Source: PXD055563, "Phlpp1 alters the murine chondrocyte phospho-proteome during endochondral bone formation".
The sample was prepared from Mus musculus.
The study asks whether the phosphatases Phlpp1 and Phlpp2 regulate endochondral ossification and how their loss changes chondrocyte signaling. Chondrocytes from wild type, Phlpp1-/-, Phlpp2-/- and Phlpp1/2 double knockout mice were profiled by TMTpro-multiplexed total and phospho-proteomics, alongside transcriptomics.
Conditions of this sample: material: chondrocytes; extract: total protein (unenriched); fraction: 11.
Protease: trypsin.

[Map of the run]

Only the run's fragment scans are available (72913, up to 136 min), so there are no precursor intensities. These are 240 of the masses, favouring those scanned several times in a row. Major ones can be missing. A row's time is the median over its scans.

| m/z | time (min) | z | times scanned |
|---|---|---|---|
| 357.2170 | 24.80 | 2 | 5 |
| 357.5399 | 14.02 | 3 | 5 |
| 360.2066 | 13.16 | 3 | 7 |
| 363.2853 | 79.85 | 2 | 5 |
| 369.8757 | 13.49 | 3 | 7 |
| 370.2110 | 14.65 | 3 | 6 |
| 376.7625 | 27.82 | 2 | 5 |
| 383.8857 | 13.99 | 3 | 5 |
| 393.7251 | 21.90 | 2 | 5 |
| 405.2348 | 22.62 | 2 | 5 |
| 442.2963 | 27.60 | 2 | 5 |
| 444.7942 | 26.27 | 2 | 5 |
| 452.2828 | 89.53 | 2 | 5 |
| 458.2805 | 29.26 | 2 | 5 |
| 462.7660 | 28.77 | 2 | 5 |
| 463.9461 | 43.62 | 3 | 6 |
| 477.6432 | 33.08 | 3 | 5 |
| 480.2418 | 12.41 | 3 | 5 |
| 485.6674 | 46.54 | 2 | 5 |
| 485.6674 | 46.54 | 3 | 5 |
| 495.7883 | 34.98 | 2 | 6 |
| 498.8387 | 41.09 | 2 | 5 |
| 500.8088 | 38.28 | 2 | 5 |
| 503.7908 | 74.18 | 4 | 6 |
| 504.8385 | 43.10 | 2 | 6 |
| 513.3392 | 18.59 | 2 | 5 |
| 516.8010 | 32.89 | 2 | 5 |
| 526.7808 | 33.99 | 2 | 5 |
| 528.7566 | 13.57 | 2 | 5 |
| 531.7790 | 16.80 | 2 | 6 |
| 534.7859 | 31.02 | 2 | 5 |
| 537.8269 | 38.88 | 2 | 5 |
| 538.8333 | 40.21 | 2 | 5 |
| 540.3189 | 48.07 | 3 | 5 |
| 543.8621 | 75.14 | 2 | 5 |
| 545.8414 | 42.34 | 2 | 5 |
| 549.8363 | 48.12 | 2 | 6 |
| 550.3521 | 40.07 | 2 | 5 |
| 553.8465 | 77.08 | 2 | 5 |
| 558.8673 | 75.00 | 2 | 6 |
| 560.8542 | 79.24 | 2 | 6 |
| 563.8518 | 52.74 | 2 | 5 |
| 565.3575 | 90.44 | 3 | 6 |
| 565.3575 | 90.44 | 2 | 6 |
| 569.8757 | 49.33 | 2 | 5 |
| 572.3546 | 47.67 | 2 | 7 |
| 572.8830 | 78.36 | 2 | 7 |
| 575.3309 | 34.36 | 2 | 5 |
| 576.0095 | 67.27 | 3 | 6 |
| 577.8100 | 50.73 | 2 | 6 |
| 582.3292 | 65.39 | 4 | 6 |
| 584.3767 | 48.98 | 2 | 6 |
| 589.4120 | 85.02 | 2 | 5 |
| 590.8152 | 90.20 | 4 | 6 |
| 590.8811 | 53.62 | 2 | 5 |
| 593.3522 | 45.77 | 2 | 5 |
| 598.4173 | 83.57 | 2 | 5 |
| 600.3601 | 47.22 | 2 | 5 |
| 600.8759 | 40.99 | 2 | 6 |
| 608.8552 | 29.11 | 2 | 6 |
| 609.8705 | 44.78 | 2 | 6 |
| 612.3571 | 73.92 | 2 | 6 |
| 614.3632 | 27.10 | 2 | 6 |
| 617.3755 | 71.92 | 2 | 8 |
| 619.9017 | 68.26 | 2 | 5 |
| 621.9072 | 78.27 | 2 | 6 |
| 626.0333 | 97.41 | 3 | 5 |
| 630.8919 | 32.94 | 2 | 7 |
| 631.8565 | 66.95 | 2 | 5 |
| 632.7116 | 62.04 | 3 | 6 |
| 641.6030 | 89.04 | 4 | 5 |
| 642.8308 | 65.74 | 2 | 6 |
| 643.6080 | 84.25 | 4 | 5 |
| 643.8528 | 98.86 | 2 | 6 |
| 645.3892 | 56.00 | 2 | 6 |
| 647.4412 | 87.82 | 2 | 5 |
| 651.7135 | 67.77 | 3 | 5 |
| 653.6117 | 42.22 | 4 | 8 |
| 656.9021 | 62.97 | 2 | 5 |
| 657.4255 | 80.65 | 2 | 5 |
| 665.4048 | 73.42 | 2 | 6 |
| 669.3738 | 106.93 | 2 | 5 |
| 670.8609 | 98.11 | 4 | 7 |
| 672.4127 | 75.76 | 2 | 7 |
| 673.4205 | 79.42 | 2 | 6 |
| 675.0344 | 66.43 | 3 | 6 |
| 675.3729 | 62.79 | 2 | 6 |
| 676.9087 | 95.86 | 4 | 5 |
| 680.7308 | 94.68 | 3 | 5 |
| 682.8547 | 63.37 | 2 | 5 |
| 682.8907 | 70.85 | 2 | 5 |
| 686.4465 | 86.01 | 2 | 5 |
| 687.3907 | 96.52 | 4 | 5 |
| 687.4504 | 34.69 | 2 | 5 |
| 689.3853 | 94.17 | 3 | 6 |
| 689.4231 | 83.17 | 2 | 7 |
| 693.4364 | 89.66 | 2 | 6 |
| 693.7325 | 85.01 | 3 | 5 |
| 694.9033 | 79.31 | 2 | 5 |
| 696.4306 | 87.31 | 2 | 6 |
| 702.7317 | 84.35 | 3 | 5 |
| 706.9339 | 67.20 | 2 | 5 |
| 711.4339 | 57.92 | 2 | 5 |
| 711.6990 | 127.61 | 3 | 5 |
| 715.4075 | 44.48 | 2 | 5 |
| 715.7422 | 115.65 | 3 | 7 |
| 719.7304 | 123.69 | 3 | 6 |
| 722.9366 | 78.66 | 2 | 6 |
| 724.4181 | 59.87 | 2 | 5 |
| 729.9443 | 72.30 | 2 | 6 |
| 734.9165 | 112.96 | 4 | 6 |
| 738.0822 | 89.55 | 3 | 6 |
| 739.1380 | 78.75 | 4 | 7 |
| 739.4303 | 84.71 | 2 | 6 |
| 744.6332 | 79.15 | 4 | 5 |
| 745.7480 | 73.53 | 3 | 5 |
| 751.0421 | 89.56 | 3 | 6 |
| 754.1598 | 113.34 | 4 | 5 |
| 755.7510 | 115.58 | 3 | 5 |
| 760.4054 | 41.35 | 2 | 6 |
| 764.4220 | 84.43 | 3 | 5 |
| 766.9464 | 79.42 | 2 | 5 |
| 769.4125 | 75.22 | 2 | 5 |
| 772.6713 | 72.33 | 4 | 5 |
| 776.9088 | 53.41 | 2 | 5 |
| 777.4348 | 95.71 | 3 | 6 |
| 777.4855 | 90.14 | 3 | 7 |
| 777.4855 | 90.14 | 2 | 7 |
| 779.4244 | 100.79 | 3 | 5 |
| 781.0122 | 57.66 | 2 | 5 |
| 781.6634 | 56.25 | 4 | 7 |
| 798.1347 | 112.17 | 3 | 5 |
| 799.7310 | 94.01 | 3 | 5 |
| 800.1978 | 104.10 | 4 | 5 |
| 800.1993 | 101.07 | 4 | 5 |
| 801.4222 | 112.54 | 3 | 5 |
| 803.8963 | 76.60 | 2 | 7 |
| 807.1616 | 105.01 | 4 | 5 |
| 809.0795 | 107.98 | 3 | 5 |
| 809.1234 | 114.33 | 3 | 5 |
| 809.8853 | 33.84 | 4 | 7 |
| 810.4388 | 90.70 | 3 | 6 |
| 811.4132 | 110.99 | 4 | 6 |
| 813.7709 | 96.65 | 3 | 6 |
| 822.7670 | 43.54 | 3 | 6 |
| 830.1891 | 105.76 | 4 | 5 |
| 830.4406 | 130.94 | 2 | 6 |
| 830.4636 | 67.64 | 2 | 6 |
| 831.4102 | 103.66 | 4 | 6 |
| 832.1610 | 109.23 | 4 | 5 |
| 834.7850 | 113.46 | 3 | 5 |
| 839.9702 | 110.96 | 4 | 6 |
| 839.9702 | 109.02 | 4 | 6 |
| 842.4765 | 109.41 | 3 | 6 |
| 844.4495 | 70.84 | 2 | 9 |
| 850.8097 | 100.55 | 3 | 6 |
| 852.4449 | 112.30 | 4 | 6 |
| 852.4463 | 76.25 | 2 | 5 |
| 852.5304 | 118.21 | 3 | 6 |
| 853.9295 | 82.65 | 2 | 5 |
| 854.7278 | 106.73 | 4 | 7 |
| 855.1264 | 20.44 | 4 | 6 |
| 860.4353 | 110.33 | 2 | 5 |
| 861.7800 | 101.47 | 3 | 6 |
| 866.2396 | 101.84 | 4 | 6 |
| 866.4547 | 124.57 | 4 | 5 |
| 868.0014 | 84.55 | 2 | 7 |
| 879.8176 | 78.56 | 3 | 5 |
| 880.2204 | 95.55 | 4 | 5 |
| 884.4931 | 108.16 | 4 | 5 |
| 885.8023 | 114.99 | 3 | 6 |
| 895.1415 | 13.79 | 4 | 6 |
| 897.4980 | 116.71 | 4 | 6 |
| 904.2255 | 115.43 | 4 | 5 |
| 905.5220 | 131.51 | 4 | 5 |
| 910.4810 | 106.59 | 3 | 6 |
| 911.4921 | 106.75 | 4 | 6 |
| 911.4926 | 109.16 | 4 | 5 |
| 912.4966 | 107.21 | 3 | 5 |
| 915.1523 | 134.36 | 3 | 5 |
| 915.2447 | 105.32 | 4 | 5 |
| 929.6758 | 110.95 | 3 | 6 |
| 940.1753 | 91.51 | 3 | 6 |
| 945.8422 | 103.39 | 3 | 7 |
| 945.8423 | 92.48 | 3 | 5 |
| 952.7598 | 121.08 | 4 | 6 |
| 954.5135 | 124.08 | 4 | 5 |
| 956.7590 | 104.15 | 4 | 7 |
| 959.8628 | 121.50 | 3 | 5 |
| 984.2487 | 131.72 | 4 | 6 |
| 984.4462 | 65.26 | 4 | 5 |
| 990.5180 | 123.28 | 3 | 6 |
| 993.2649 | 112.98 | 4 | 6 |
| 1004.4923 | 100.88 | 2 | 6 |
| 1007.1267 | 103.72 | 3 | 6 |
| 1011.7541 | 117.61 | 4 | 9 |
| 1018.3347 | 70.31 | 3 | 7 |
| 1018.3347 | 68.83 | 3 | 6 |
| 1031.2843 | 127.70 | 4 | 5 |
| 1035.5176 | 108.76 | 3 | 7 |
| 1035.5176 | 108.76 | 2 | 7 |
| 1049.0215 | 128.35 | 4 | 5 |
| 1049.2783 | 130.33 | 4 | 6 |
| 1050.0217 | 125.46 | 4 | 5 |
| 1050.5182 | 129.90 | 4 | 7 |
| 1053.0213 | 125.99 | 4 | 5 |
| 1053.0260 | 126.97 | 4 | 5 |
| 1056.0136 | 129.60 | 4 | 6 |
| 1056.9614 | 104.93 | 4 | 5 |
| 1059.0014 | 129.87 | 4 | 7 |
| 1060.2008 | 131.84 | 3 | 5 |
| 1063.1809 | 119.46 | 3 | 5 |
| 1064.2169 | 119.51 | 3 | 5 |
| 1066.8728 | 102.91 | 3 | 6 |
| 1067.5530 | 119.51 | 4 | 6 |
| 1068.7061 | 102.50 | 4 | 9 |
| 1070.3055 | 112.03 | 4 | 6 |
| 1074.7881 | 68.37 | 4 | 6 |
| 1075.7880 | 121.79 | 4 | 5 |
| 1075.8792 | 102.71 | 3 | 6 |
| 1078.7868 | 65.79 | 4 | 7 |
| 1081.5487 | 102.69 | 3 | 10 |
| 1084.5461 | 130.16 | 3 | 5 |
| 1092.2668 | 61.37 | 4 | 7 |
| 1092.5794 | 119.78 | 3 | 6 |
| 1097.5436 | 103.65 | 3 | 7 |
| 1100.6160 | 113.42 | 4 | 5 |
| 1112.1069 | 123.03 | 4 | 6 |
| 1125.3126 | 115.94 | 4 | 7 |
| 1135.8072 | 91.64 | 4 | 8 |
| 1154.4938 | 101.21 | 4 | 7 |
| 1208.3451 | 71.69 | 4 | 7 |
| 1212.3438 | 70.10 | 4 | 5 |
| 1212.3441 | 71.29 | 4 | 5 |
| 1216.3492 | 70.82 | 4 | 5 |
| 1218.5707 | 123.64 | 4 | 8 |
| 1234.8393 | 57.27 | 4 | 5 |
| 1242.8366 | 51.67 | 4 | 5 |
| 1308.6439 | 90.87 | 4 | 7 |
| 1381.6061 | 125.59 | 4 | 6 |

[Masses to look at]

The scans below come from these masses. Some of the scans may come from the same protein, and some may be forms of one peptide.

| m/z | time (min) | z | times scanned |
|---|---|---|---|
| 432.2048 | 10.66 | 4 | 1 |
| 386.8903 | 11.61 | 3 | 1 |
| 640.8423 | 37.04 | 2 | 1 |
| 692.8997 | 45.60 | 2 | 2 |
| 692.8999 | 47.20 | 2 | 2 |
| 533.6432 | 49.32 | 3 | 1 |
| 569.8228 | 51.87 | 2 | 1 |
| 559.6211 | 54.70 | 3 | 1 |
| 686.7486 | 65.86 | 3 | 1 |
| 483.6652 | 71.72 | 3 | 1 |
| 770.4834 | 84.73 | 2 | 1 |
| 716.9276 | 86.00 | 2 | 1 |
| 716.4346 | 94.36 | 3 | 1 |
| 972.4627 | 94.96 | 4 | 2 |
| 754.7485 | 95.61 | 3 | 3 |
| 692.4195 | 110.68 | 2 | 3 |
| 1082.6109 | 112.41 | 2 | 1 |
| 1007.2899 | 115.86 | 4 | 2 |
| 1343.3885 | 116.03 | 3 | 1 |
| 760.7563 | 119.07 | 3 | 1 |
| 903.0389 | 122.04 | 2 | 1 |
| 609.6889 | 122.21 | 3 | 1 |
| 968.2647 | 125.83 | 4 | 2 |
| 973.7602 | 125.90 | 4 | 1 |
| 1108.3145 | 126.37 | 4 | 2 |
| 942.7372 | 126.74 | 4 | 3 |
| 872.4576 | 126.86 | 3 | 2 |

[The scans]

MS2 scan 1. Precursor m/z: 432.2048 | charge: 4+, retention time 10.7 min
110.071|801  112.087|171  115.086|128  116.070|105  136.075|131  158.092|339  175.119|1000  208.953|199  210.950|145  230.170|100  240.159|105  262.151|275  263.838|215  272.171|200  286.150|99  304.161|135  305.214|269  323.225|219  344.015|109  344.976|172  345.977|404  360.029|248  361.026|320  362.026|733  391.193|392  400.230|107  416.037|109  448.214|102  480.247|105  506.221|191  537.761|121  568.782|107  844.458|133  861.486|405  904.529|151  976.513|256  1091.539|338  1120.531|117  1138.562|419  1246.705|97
Top candidate: (+304.21)-RREDDDEDSER, probability 99%
What each peak is: 175.119 = y1 | 861.486 = b4 | 391.193 = y3 | 158.092 = y1-NH3 | 1091.539 = b6 | 305.214 = cleaved tag | 976.513 = b5 | 506.221 = y4 | 112.087 = imm R-NH3 | 304.161 = y2 | 844.458 = b4-NH3 | 537.761 = b6-NH3²⁺ | 480.247 = b5-NH3²⁺ | 286.150 = y2-H2O

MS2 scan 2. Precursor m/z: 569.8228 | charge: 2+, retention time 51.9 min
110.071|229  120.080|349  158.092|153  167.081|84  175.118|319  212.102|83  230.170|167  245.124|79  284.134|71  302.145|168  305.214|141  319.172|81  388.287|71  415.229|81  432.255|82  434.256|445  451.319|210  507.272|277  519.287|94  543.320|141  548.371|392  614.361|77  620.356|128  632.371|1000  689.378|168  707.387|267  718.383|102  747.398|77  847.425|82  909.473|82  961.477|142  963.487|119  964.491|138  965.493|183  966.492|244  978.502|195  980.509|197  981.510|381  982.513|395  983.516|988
Top candidate: (+304.21)-SDLSLGSR, probability 99%
What each peak is: 632.371 = y6 | 175.118 = y1 | 507.272 = b2 | 707.387 = b4 | 302.145 = y3-NH3 | 689.378 = b4-H2O | 158.092 = y1-NH3 | 305.214 = cleaved tag | 620.356 = b3 | 519.287 = y5 | 432.255 = y4 | 319.172 = y3 | 415.229 = y4-NH3 | 245.124 = y2-NH3 | 614.361 = y6-H2O | 747.398 = y7

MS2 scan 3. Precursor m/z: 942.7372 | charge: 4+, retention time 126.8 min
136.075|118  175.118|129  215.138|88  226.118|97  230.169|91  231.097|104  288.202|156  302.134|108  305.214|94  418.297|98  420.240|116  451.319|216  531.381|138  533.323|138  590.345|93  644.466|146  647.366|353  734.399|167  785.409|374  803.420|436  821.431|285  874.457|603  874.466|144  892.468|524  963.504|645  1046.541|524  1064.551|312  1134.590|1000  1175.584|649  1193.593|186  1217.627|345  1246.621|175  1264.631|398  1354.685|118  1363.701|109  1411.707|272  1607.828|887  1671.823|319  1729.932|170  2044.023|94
Top candidate: (+304.21)-DLGGSSAATEAVAILTATYPVGHM(+15.99)PYGWLTEIR, probability 99%
What each peak is: 1134.590 = y9 | 1607.828 = y14-CH4SO | 1175.584 = b10-H2O | 963.504 = b8 | 874.457 = b7-H2O | 892.468 = b7 | 1046.541 = b9-H2O | 803.420 = b6-H2O | 1264.631 = b11 | 647.366 = b4 | 1217.627 = y10-CH4SO | 1671.823 = y14 | 1064.551 = b9 | 821.431 = b6 | 1411.707 = y12-CH4SO | 1193.593 = b10 | 1246.621 = b11-H2O | 734.399 = b5 | 288.202 = y2 | 533.323 = b2 | 175.118 = y1 | 136.075 = imm Y | 1354.685 = y11-CH4SO | 420.240 = b1 | 1363.701 = b12 | 302.134 = int ATE | 231.097 = int TE | 305.214 = cleaved tag | 2044.023 = y18-CH4SO | 590.345 = b3 | 215.138 = int LT

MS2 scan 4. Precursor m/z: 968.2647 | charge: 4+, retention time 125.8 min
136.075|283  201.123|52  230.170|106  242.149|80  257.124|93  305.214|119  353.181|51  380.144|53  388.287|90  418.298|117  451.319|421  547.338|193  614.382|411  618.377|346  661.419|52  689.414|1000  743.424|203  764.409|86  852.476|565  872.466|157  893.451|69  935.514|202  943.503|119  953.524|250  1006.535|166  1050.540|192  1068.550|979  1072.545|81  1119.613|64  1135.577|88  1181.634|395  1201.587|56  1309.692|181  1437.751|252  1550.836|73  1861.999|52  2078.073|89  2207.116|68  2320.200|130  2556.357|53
Top candidate: (+304.21)-LEAAYTDLQQILESEK(+304.21)DLEEAEEYK(+304.21), probability 99%
What each peak is: 689.414 = b4 | 1068.550 = b7 | 852.476 = b5 | 451.319 = y1 | 614.382 = y2 | 1181.634 = b8 | 618.377 = b3 | 136.075 = imm Y | 1437.751 = b10 | 953.524 = b6 | 743.424 = y3 | 935.514 = b6-H2O | 547.338 = b2 | 1050.540 = b7-H2O | 1309.692 = b9 | 872.466 = y4 | 2320.200 = y14 | 305.214 = cleaved tag | 943.503 = y5 | 418.298 = b1 | 257.124 = int QQ | 2078.073 = y12 | 764.409 = int SEK(+304.21)D | 1072.545 = y6 | 242.149 = int LQ | 1550.836 = b11 | 2207.116 = y13 | 1201.587 = y7 | 380.144 = int YTD | 2556.357 = b17 | 661.419 = a4 | 1861.999 = y10

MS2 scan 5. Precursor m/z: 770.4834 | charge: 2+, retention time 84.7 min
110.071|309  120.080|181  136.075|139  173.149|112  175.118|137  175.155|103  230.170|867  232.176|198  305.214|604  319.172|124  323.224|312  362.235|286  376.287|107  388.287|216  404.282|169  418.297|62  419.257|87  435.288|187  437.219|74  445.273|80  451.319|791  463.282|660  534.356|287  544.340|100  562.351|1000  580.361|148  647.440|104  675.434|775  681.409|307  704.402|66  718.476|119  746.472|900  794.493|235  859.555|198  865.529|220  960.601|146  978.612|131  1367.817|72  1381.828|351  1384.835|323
Top candidate: (+304.21)-GTVLALTEK(+304.21), probability 99%
What each peak is: 562.351 = b3 | 746.472 = b5 | 451.319 = y1 | 675.434 = b4 | 463.282 = b2 | 305.214 = cleaved tag | 681.409 = y3 | 534.356 = a3 | 362.235 = b1 | 794.493 = y4 | 865.529 = y5 | 859.555 = b6 | 435.288 = a2 | 580.361 = y2 | 960.601 = b7 | 978.612 = y6 | 718.476 = a5 | 647.440 = a4 | 544.340 = b3-H2O | 445.273 = b2-H2O

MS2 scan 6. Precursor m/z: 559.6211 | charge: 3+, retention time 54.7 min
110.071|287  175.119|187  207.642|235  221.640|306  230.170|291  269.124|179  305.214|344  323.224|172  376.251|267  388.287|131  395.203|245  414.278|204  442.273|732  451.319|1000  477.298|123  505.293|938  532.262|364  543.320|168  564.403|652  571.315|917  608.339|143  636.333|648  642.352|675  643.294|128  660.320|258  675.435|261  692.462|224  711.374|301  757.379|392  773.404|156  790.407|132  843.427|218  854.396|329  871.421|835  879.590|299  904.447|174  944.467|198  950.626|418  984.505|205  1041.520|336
Top candidate: (+304.21)-AEMPGNLQHYGR, probability 99%
What each peak is: 505.293 = b2 | 636.333 = b3 | 532.262 = y4 | 305.214 = cleaved tag | 1041.520 = y9 | 110.071 = imm H | 376.251 = b1 | 660.320 = y5 | 395.203 = y3 | 944.467 = y8 | 175.119 = y1 | 269.124 = int PGN | 904.447 = b6 | 773.404 = y6 | 608.339 = a3 | 790.407 = b5 | 643.294 = y5-NH3 | 477.298 = a2

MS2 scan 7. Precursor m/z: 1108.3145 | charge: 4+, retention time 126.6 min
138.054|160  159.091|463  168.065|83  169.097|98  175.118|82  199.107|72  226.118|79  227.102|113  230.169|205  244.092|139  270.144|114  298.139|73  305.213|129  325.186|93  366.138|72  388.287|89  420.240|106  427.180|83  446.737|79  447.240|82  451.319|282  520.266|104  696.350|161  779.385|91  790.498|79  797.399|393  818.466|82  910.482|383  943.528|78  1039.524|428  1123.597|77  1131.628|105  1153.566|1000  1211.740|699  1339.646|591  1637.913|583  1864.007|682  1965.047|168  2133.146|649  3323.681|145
Top candidate: (+304.21)-DFETLENWMLQTLNEEPATPEPEAEPPRAPELK(+304.21), probability 90%
What each peak is: 1153.566 = b7 | 1211.740 = y8 | 1864.007 = y14 | 2133.146 = y17 | 1339.646 = b8 | 1637.913 = y12 | 159.091 = imm W | 1039.524 = b6 | 797.399 = b4 | 910.482 = b5 | 451.319 = y1 | 1965.047 = y15 | 696.350 = b3 | 244.092 = int EN | 305.213 = cleaved tag | 270.144 = int PAT | 227.102 = int EP | 420.240 = b1 | 169.097 = int PA | 779.385 = b4-H2O | 427.180 = int EEPA | 790.498 = y4 | 298.139 = int EPA | 199.107 = int TP

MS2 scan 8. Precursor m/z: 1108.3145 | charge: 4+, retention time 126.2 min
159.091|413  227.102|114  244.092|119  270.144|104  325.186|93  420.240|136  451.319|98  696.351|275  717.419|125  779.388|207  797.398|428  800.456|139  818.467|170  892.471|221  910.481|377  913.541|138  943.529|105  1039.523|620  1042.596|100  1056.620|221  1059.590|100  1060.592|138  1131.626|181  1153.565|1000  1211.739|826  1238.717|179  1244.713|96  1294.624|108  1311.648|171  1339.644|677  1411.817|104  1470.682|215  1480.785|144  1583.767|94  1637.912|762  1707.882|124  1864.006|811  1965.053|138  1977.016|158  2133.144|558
Same precursor as scan 7 and at about the same time. Recurring here: that scan's b7, b8, y1, y8, y12, y14, y15 and y17.
Top candidate: (+304.21)-DFETLENWMLQTLNEEPATPEPEAEPPRAPELK(+304.21), probability 99%
What each peak is: 1153.565 = b7 | 1211.739 = y8 | 1864.006 = y14 | 1637.912 = y12 | 1339.644 = b8 | 1039.523 = b6 | 2133.144 = y17 | 797.398 = b4 | 159.091 = imm W | 910.481 = b5 | 696.351 = b3 | 892.471 = b5-H2O | 1470.682 = b9 | 779.388 = b4-H2O | 1311.648 = a8 | 1480.785 = y24²⁺ | 1965.053 = y15 | 420.240 = b1 | 244.092 = int EN | 227.102 = int EP | 1411.817 = y10 | 270.144 = int PAT | 451.319 = y1 | 1583.767 = b10
Probable second peptide in the scan: (+304.21)-AQNVTLEAILQNATSDNPVVQLSAVQAAR [z=3] - 717.419 = b4 | 818.467 = b5 | 943.529 = y9 | 1042.596 = y10 | 1060.592 = b7 | 1131.626 = b8 | 1238.717 = y12 | 1244.713 = b9

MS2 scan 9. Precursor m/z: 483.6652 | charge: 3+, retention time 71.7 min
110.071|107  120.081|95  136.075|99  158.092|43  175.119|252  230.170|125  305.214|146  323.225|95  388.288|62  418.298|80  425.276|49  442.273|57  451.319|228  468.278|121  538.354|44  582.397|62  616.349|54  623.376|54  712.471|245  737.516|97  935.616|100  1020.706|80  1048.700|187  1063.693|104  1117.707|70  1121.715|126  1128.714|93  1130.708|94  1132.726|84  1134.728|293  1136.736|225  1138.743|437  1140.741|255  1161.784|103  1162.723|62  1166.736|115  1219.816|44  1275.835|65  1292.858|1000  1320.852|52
Top candidate: (+304.21)-K(+304.21)PTLILR, probability 85% / (+304.21)-K(+304.21)PTLLLR, probability 15%
The sequence fits with Ile and with Leu.
What each peak is (top candidate): 175.119 = y1 | 712.471 = y6 | 1048.700 = b4 | 305.214 = cleaved tag | 1161.784 = b5 | 935.616 = b3 | 737.516 = b1 | 1020.706 = a4 | 158.092 = y1-NH3

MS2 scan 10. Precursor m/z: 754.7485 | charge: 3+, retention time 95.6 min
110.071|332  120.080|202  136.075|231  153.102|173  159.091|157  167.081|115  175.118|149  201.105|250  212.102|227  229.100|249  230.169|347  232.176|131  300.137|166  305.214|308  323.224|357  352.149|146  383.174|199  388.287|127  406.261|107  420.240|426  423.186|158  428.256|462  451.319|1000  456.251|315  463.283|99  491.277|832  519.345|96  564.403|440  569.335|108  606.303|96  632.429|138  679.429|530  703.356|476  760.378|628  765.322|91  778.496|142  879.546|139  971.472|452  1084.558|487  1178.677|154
Top candidate: (+304.21)-DAPN(+0.98)GPNLPMATVDIK(+304.21), probability 98%
What each peak is: 451.319 = y1 | 491.277 = b2 | 760.378 = b5 | 679.429 = y3 | 1084.558 = b8 | 703.356 = b4 | 971.472 = b7 | 564.403 = y2 | 420.240 = b1 | 305.214 = cleaved tag | 201.105 = int PM-CO | 229.100 = int PM | 212.102 = int PN | 300.137 = int PMA | 1178.677 = y8 | 778.496 = y4 | 879.546 = y5 | 463.283 = a2

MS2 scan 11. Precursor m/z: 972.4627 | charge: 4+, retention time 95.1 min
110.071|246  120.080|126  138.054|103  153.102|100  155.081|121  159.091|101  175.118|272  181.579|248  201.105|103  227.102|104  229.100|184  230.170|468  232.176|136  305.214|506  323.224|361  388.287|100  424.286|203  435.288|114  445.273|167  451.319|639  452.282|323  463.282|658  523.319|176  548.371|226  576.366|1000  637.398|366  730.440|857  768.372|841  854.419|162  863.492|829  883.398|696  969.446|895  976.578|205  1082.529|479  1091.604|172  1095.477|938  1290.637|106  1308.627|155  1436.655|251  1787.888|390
Top candidate: (+304.21)-GTIPGPPMGPGPAMGPEGAANMGTPMIPDN(+0.98)GAVHNDR, probability 60% / something unlisted, probability 40%
What each peak is: 576.366 = b3 | 1095.477 = y10 | 730.440 = b5 | 768.372 = y7 | 883.398 = y8 | 463.282 = b2 | 305.214 = cleaved tag | 175.118 = y1 | 1436.655 = y13 | 110.071 = imm H | 548.371 = a3 | 229.100 = int PM | 445.273 = b2-H2O | 155.081 = int PG | 435.288 = a2 | 227.102 = int PE | 201.105 = int PM-CO

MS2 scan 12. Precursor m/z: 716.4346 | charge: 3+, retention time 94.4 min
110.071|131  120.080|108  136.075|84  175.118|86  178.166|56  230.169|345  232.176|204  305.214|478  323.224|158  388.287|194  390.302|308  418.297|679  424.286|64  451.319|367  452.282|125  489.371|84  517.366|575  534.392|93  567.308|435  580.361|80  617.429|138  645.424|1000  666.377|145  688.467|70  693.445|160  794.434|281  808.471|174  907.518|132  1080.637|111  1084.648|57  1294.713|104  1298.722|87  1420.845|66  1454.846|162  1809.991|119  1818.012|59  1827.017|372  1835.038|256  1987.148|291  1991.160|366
Top candidate: (+304.21)-FDVQLK(+304.21)DLEK(+304.21), probability 99%
What each peak is: 305.214 = cleaved tag | 567.308 = b2 | 451.319 = y1 | 794.434 = b4 | 808.471 = y4 | 1454.846 = b7 | 693.445 = y3 | 666.377 = b3 | 907.518 = b5 | 452.282 = b1 | 120.080 = imm F | 580.361 = y2 | 424.286 = a1

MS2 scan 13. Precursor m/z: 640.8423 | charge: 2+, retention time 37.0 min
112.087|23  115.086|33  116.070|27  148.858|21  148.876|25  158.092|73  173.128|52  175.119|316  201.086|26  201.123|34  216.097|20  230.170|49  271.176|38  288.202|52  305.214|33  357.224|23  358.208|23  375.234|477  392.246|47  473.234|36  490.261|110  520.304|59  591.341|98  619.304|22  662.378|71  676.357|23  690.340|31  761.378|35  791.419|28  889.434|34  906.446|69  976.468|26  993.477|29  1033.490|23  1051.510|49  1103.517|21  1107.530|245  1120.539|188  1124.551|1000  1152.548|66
Top candidate: (+304.21)-SQAAEDSLR, probability 99%
What each peak is: 375.234 = y3 | 175.119 = y1 | 490.261 = y4 | 591.341 = b3 | 158.092 = y1-NH3 | 662.378 = b4 | 906.446 = b6 | 520.304 = b2 | 288.202 = y2 | 173.128 = int SL-CO | 392.246 = b1 | 271.176 = y2-NH3 | 473.234 = y4-NH3 | 761.378 = y7 | 889.434 = y8 | 201.123 = int SL | 305.214 = cleaved tag | 690.340 = y6 | 993.477 = b7 | 791.419 = b5 | 201.086 = int AE | 358.208 = y3-NH3 | 112.087 = imm R-NH3 | 357.224 = y3-H2O | 619.304 = y5

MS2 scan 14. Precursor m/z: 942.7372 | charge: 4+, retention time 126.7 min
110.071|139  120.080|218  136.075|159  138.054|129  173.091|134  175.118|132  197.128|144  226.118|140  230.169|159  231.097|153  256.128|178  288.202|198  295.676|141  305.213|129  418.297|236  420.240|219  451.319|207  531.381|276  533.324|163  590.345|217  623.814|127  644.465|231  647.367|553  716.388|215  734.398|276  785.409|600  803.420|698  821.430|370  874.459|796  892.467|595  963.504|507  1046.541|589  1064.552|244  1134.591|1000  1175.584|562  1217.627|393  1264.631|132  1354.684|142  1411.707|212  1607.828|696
Same precursor as scan 3 and at about the same time. Recurring here: that scan's b6, b7, b8, b9, b11, y1, y2 and y9.
Top candidate: (+304.21)-DLGGSSAATEAVAILTATYPVGHM(+15.99)PYGWLTEIR, probability 90%
What each peak is: 1134.591 = y9 | 874.459 = b7-H2O | 803.420 = b6-H2O | 1607.828 = y14-CH4SO | 892.467 = b7 | 1046.541 = b9-H2O | 1175.584 = b10-H2O | 647.367 = b4 | 963.504 = b8 | 1217.627 = y10-CH4SO | 821.430 = b6 | 734.398 = b5 | 1064.552 = b9 | 420.240 = b1 | 590.345 = b3 | 716.388 = b5-H2O | 1411.707 = y12-CH4SO | 288.202 = y2 | 533.324 = b2 | 136.075 = imm Y | 231.097 = int TE | 197.128 = int PV | 1354.684 = y11-CH4SO | 110.071 = imm H | 173.091 = int AT | 1264.631 = b11 | 175.118 = y1 | 305.213 = cleaved tag

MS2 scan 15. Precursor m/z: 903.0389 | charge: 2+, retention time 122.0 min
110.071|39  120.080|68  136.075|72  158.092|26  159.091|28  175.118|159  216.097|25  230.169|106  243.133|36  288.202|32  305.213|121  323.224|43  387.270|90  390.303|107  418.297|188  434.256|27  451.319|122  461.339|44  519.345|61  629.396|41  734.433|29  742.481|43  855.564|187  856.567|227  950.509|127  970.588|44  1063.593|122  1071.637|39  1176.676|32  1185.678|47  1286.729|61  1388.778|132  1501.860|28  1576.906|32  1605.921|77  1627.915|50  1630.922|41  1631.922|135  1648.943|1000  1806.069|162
Top candidate: (+304.21)-LTTNTDLILEVLR, probability 99%
What each peak is: 418.297 = b1 | 855.564 = y7 | 175.118 = y1 | 950.509 = b6 | 1063.593 = b7 | 305.213 = cleaved tag | 390.303 = a1 | 387.270 = y3 | 1286.729 = y11 | 519.345 = b2 | 1185.678 = y10 | 970.588 = y8 | 742.481 = y6 | 629.396 = y5 | 1071.637 = y9 | 1176.676 = b8 | 288.202 = y2 | 734.433 = b4 | 158.092 = y1-NH3

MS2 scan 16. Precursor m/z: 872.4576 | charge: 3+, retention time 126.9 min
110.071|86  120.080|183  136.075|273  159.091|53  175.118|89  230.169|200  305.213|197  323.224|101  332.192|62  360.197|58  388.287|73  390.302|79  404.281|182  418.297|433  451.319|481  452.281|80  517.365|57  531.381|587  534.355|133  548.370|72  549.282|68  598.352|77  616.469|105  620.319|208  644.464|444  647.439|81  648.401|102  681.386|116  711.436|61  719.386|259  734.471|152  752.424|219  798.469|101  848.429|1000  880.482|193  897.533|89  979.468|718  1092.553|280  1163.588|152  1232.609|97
Top candidate: (+304.21)-EDAVEMLASYGLAYSLM(+15.99)K(+304.21), probability 99%
What each peak is: 848.429 = b5 | 979.468 = b6 | 451.319 = y1 | 1092.553 = b7 | 136.075 = imm Y | 719.386 = b4 | 620.319 = b3 | 305.213 = cleaved tag | 734.471 = y4-CH4SO | 1163.588 = b8 | 534.355 = y2-CH4SO | 798.469 = y4 | 1232.609 = b9-H2O | 897.533 = y5-CH4SO | 647.439 = y3-CH4SO | 598.352 = y2 | 549.282 = b2 | 711.436 = y3

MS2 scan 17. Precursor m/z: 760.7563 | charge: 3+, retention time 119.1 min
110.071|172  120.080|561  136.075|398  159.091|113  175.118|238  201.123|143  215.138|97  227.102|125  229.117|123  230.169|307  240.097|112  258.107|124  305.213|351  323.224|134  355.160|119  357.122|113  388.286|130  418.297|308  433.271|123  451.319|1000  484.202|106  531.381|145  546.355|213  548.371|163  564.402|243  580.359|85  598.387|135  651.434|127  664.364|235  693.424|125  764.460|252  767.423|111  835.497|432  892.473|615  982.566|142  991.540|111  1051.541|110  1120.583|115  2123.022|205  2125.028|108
Top candidate: (+304.21)-QLFAAFGTLTDC(+57.02)SLK(+304.21), probability 99%
What each peak is: 451.319 = y1 | 120.080 = imm F | 835.497 = b5 | 305.213 = cleaved tag | 764.460 = b4 | 564.402 = y2 | 546.355 = b2 | 982.566 = b6 | 651.434 = y3 | 693.424 = b3 | 433.271 = b1

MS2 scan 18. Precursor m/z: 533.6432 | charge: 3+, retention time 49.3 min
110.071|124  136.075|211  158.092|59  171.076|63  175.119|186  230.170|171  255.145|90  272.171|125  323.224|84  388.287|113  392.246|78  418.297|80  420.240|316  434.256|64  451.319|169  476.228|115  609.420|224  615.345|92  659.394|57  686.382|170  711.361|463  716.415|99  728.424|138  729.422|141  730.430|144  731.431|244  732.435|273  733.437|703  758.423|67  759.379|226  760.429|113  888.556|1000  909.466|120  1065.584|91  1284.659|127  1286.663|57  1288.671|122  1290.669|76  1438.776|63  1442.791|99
Top candidate: (+304.21)-SFGDPSK(+304.21)PR, probability 99%
What each peak is: 888.556 = y5 | 711.361 = b4 | 175.119 = y1 | 272.171 = y2 | 255.145 = y2-NH3 | 392.246 = b1 | 158.092 = y1-NH3

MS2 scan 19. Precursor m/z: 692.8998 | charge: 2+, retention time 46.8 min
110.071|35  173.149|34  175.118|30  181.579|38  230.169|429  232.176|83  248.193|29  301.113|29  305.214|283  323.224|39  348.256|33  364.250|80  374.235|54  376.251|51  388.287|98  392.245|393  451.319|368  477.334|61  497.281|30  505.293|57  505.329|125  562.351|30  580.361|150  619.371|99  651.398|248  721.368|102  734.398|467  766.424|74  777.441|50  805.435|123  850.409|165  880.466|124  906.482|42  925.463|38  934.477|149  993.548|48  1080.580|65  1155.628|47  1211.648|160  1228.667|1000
Top candidate: (+304.21)-SINN(+0.98)AEK(+304.21), probability 99%
What each peak is: 734.398 = b4 | 392.245 = b1 | 451.319 = y1 | 305.214 = cleaved tag | 651.398 = y3 | 580.361 = y2 | 934.477 = b6 | 505.329 = b2 | 880.466 = y5 | 805.435 = b5 | 619.371 = b3 | 364.250 = a1 | 766.424 = y4 | 477.334 = a2 | 777.441 = a5 | 993.548 = y6 | 906.482 = a6 | 562.351 = y2-H2O | 497.281 = y6²⁺ | 301.113 = int NN(+0.98)A

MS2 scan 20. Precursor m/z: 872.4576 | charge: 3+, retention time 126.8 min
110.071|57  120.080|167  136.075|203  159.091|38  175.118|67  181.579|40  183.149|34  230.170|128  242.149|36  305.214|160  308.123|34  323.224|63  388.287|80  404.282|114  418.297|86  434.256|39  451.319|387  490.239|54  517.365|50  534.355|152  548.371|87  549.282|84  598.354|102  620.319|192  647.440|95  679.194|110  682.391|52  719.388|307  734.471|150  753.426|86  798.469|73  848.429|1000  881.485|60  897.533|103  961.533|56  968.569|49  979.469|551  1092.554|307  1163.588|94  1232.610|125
The same precursor as scan 16 and at about the same time. Recurring here: that scan's b4, b5, b6, b7, b8, y1, y2 and y4.
Top candidate: (+304.21)-EDAVEMLASYGLAYSLM(+15.99)K(+304.21), probability 99%
What each peak is: 848.429 = b5 | 979.469 = b6 | 451.319 = y1 | 719.388 = b4 | 1092.554 = b7 | 136.075 = imm Y | 620.319 = b3 | 305.214 = cleaved tag | 534.355 = y2-CH4SO | 734.471 = y4-CH4SO | 1232.610 = b9-H2O | 897.533 = y5-CH4SO | 598.354 = y2 | 647.440 = y3-CH4SO | 1163.588 = b8 | 549.282 = b2 | 798.469 = y4 | 961.533 = y5 | 968.569 = y6-CH4SO | 434.256 = b1 | 242.149 = int GLA | 308.123 = int SYG

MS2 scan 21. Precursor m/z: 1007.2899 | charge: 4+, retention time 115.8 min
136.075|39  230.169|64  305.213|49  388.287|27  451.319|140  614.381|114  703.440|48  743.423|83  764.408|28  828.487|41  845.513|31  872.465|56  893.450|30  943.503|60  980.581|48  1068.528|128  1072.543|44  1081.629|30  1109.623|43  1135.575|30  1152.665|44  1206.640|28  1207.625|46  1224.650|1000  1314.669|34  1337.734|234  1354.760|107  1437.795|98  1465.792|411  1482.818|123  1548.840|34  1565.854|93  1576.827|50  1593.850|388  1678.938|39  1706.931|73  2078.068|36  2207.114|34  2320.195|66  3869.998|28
Relative to scan 4, this peptide measures about 156.10 Da heavier. Recurring here: scan 4's y2, y3, y4, y5, y6, y12, y13 and y14. Moved by the same mass: that scan's b2 to 703.440 (b3 here), b4 to 845.513 (b5 here), b6 to 1109.623 (b7 here), b7 to 1224.650 (b8 here), b8 to 1337.734 (b9 here).
Top candidate: (+304.21)-RLEAAYTDLQQILESEK(+304.21)DLEEAEEYK(+304.21), probability 99%
What each peak is: 1224.650 = b8 | 1465.792 = b10 | 1593.850 = b11 | 1337.734 = b9 | 451.319 = y1 | 614.381 = y2 | 1437.795 = a10 | 1565.854 = a11 | 743.423 = y3 | 1706.931 = b12 | 2320.195 = y14 | 943.503 = y5 | 872.465 = y4 | 1576.827 = b11-NH3 | 305.213 = cleaved tag | 703.440 = b3 | 1207.625 = b8-NH3 | 1072.543 = y6 | 1109.623 = b7 | 828.487 = b5-NH3 | 136.075 = imm Y | 1678.938 = a12 | 2078.068 = y12 | 1314.669 = y8 | 2207.114 = y13 | 845.513 = b5 | 1081.629 = a7 | 1206.640 = b8-H2O | 764.408 = int SEK(+304.21)D

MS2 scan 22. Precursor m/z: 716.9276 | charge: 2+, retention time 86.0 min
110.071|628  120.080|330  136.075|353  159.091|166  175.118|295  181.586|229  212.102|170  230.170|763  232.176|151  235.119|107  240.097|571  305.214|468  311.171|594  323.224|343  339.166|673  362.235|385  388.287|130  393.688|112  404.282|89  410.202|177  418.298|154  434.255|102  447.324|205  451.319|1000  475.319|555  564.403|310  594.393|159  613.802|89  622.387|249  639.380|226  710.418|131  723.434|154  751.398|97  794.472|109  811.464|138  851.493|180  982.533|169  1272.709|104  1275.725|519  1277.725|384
Top candidate: (+304.21)-GLFTAGMK(+304.21), probability 99%
What each peak is: 451.319 = y1 | 475.319 = b2 | 305.214 = cleaved tag | 362.235 = b1 | 120.080 = imm F | 622.387 = b3 | 639.380 = y3 | 447.324 = a2 | 851.493 = b6 | 982.533 = b7 | 594.393 = a3 | 723.434 = b4 | 811.464 = y5 | 710.418 = y4 | 794.472 = b5

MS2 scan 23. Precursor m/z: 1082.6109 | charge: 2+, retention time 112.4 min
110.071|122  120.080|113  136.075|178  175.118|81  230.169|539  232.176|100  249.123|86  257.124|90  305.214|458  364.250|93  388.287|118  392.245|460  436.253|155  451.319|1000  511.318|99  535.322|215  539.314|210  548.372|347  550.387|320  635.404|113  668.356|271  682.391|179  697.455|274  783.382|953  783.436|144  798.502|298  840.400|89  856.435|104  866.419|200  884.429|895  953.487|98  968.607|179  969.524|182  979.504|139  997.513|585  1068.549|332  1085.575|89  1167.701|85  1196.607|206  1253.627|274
Top candidate: (+304.21)-SFEDTIAQGITFVK(+304.21), probability 99%
What each peak is: 451.319 = y1 | 783.382 = b4 | 884.429 = b5 | 997.513 = b6 | 392.245 = b1 | 305.214 = cleaved tag | 1068.549 = b7 | 550.387 = y2 | 798.502 = y4 | 1253.627 = b9 | 697.455 = y3 | 668.356 = b3 | 539.314 = b2 | 1196.607 = b8 | 866.419 = b5-H2O | 969.524 = a6 | 968.607 = y6 | 979.504 = b6-H2O | 120.080 = imm F | 856.435 = a5 | 511.318 = a2 | 364.250 = a1 | 257.124 = int AQG | 249.123 = int TF | 1167.701 = y8

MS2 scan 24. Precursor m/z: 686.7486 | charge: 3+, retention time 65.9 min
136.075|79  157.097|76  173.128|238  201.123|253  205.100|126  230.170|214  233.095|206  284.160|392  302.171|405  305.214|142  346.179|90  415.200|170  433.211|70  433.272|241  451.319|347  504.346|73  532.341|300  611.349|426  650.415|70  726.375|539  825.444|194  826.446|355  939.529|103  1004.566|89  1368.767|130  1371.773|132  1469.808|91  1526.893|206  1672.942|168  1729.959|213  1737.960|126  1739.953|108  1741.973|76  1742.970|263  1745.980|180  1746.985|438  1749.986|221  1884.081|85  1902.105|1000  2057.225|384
Top candidate: (+304.21)-GAVPGVLRPQEAAGK(+304.21), probability 90%
What each peak is: 451.319 = y1 | 532.341 = b3 | 433.272 = b2 | 1526.893 = y12 | 305.214 = cleaved tag | 1004.566 = y7 | 504.346 = a3 | 650.415 = y4

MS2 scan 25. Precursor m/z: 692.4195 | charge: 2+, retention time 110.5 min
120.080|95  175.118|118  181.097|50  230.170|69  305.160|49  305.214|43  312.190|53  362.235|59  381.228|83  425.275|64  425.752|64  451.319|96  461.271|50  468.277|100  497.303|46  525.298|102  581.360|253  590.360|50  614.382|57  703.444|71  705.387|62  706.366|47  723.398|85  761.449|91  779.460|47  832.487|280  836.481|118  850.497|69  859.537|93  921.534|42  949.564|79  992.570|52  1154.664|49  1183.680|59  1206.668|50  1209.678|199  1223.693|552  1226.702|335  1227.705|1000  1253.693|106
Top candidate: (+304.21)-GYPTLLLFR, probability 99%
What each peak is: 175.118 = y1 | 836.481 = b5 | 525.298 = b2 | 120.080 = imm F | 859.537 = y7 | 723.398 = b4 | 949.564 = b6 | 705.387 = b4-H2O | 362.235 = b1 | 305.160 = y2-NH3 | 497.303 = a2 | 305.214 = cleaved tag

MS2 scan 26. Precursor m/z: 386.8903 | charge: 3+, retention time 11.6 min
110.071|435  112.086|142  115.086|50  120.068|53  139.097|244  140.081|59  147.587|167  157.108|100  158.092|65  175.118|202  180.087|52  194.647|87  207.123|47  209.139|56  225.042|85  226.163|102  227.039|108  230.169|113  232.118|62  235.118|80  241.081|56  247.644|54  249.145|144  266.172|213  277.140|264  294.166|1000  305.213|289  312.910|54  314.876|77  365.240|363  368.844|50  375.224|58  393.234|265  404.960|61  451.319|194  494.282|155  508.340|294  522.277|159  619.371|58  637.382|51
Top candidate: RHVEEGK(+304.21), probability 95%
What each peak is: 294.166 = b2 | 110.071 = imm H | 365.240 = a3 | 508.340 = y2 | 305.213 = cleaved tag | 393.234 = b3 | 277.140 = b2-NH3 | 266.172 = a2 | 451.319 = y1 | 147.587 = b2²⁺ | 522.277 = b4 | 494.282 = a4 | 112.086 = imm R-NH3 | 226.163 = y1²⁺ | 619.371 = y3-H2O | 375.224 = b3-H2O | 637.382 = y3

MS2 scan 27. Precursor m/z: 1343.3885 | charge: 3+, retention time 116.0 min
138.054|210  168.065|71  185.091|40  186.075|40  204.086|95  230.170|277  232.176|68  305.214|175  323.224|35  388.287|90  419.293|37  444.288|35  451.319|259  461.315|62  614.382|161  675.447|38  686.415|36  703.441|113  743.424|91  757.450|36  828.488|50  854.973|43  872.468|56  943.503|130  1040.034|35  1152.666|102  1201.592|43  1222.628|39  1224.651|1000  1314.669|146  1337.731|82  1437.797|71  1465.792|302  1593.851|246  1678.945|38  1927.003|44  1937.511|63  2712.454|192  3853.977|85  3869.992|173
Top candidate: (+304.21)-RLEAAYTDLQQILESEK(+304.21)DLEEAEEYK(+304.21) as its M+2 isotope, probability 99%
What each peak is: 1224.651 = b8 | 1465.792 = b10 | 451.319 = y1 | 1593.851 = b11 | 2712.454 = b18 | 305.214 = cleaved tag | 614.382 = y2 | 1314.669 = y8 | 943.503 = y5 | 703.441 = b3 | 743.424 = y3 | 1337.731 = b9 | 1437.797 = a10 | 461.315 = b1 | 872.468 = y4 | 828.488 = b5-NH3 | 1201.592 = y7 | 675.447 = a3 | 686.415 = b3-NH3 | 757.450 = b4-NH3

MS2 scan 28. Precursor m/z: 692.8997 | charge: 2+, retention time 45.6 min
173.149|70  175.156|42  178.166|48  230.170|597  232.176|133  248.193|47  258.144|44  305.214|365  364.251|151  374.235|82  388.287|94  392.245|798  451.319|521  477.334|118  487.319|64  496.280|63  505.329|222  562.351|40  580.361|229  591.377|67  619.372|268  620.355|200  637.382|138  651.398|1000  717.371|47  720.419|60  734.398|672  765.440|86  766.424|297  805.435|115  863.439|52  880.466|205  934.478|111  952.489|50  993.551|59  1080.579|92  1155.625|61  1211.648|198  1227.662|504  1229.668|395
Same precursor as scan 19. Recurring here: that scan's b5, b6, y1, y2, y3, y4, y5 and y6.
Top candidate: (+304.21)-SINN(+0.98)AEK(+304.21), probability 95%
What each peak is: 651.398 = y3 | 392.245 = b1 | 734.398 = b4 | 451.319 = y1 | 305.214 = cleaved tag | 766.424 = y4 | 619.372 = b3 | 580.361 = y2 | 505.329 = b2 | 880.466 = y5 | 364.251 = a1 | 477.334 = a2 | 805.435 = b5 | 934.478 = b6 | 591.377 = a3 | 487.319 = b2-H2O | 993.551 = y6 | 863.439 = y5-NH3 | 717.371 = b4-NH3 | 562.351 = y2-H2O

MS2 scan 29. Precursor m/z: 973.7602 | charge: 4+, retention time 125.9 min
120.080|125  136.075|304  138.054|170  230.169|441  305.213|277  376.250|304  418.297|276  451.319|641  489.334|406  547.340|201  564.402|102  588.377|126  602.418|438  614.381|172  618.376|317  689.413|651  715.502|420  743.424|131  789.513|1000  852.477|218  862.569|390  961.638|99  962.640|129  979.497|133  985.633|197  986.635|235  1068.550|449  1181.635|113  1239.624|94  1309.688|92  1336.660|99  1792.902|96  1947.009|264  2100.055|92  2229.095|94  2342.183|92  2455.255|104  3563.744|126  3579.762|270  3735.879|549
Against scan 4, this peptide measures about 21.98 Da heavier. Shared peaks include that scan's b4, b5, b7, b8, b9, y1, y2 and y3. Moved by the same mass: that scan's y12 to 2100.055, y13 to 2229.095, y14 to 2342.183.
Top candidate: (+304.21)-LEAAYTDLQQILESEK(+304.21)DLEEAEEYK(+304.21) with a sodium ion in place of a proton (+21.982 Da); the site is not settled, probability 90%
What each peak is: 689.413 = b4 | 451.319 = y1 | 1068.550 = b7 | 618.376 = b3 | 136.075 = imm Y | 305.213 = cleaved tag | 418.297 = b1 | 852.477 = b5 | 547.340 = b2 | 614.381 = y2 | 743.424 = y3 | 1181.635 = b8 | 2455.255 = y15 | 1336.660 = y8 | 2229.095 = y13 | 2342.183 = y14 | 2100.055 = y12 | 1309.688 = b9

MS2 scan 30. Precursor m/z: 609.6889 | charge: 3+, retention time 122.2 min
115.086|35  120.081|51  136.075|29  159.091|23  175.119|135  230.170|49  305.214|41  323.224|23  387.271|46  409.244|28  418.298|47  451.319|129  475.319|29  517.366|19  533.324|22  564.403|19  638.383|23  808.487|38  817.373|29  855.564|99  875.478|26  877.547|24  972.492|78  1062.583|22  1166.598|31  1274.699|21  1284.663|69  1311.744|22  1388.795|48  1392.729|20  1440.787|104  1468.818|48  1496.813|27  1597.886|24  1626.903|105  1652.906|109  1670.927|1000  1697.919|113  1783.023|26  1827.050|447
Top candidate: (+304.21)-LTTNTDLILEVLR plus a sodium ion in place of a proton (+21.982 Da), site not determined, probability 40% / something unlisted, probability 60%
What each peak is: 1827.050 = precursor | 175.119 = y1 | 1440.787 = b10 | 855.564 = y7 | 972.492 = b6 | 418.298 = b1 | 387.271 = y3 | 305.214 = cleaved tag | 1311.744 = b9 | 1392.729 = y12-NH3

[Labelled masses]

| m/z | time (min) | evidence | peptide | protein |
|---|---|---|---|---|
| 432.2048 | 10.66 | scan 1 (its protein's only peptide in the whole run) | (+304.21)-RREDDDEDSER | Zc3h6 (rests on one peptide) |
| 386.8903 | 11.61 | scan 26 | RHVEEGK(+304.21) | Snx18 |
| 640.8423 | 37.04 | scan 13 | (+304.21)-SQAAEDSLR | Fhod1 |
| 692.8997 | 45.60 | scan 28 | (+304.21)-SINN(+0.98)AEK(+304.21) | Rps15a |
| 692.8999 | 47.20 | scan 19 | (+304.21)-SINN(+0.98)AEK(+304.21) | Rps15a |
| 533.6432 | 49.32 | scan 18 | (+304.21)-SFGDPSK(+304.21)PR | Rbm19 |
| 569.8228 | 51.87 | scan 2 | (+304.21)-SDLSLGSR | Snx18 |
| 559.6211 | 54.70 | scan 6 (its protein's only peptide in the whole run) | (+304.21)-AEMPGNLQHYGR | Ccz1 (rests on one peptide) |
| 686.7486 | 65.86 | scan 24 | (+304.21)-GAVPGVLRPQEAAGK(+304.21) | Rbm19 |
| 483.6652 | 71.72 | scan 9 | (+304.21)-K(+304.21)PTLILR | Fhod1 |
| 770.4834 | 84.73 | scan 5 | (+304.21)-GTVLALTEK(+304.21) | Txndc5 |
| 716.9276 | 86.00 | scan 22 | (+304.21)-GLFTAGMK(+304.21) | Tamm41 |
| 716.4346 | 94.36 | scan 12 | (+304.21)-FDVQLK(+304.21)DLEK(+304.21) | Rps15a |
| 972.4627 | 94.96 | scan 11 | (+304.21)-GTIPGPPMGPGPAMGPEGAANMGTPMIPDN(+0.98)GAVHNDR (uncertain) | Pspc1, if the peptide is right |
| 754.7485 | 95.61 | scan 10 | (+304.21)-DAPN(+0.98)GPNLPMATVDIK(+304.21) | Wasl |
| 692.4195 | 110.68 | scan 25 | (+304.21)-GYPTLLLFR | Txndc5 |
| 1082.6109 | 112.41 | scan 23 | (+304.21)-SFEDTIAQGITFVK(+304.21) | Txndc5 |
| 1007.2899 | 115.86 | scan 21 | (+304.21)-RLEAAYTDLQQILESEK(+304.21)DLEEAEEYK(+304.21) | Tbca |
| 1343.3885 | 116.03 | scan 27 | (+304.21)-RLEAAYTDLQQILESEK(+304.21)DLEEAEEYK(+304.21) as its M+2 isotope | Tbca |
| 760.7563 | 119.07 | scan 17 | (+304.21)-QLFAAFGTLTDC(+57.02)SLK(+304.21) | Rbm19 |
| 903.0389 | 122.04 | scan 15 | (+304.21)-LTTNTDLILEVLR | Larp4 |
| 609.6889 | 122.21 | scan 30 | (+304.21)-LTTNTDLILEVLR + a sodium ion in place of a proton (+21.982 Da) (site open) (only a guess) | Larp4, if the peptide is right |
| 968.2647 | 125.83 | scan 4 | (+304.21)-LEAAYTDLQQILESEK(+304.21)DLEEAEEYK(+304.21) | Tbca |
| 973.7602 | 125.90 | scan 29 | (+304.21)-LEAAYTDLQQILESEK(+304.21)DLEEAEEYK(+304.21), carrying a sodium ion in place of a proton (+21.982 Da) at an undetermined site | Tbca |
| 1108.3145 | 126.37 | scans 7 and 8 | (+304.21)-DFETLENWMLQTLNEEPATPEPEAEPPRAPELK(+304.21) | Txndc5 |
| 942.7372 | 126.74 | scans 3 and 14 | (+304.21)-DLGGSSAATEAVAILTATYPVGHM(+15.99)PYGWLTEIR | Ankh |
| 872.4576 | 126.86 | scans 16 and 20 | (+304.21)-EDAVEMLASYGLAYSLM(+15.99)K(+304.21) | Ankh |

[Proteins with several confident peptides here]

- Scans 2 and 26: 2 peptides of Sorting nexin-18 (Snx18, Q91ZR2). These scans cover residues 190-197 and 541-547 of its 614 residues.
- Scans 3, 14, 16 and 20: 2 peptides of Mineralization regulator ANKH (Ankh, Q9JHZ2). These scans cover residues 43-60 and 265-297 of its 492 residues.
- Scans 4, 21, 27 and 29: 2 peptides of Tubulin-specific chaperone A (Tbca, P48428). These scans cover residues 70-95 of its 108 residues.
- Scans 5, 7, 8, 23 and 25: 4 peptides of Thioredoxin domain-containing protein 5 (Txndc5, Q91W90). These scans cover residues 142-174, 307-329 and 380-388 of its 417 residues.
- Scans 9 and 13: 2 peptides of FH1/FH2 domain-containing protein 1 (Fhod1, Q6P9Q4). These scans cover residues 107-113 and 938-946 of its 1197 residues.
- Scans 12, 19 and 28: 2 peptides of Small ribosomal subunit protein uS8 (Rps15a, P62245). These scans cover residues 13-19 and 79-88 of its 130 residues.
- Scans 17, 18 and 24: 3 peptides of Probable RNA-binding protein 19 (Rbm19, Q8R3C6). These scans cover residues 20-34, 79-87 and 265-279 of its 952 residues.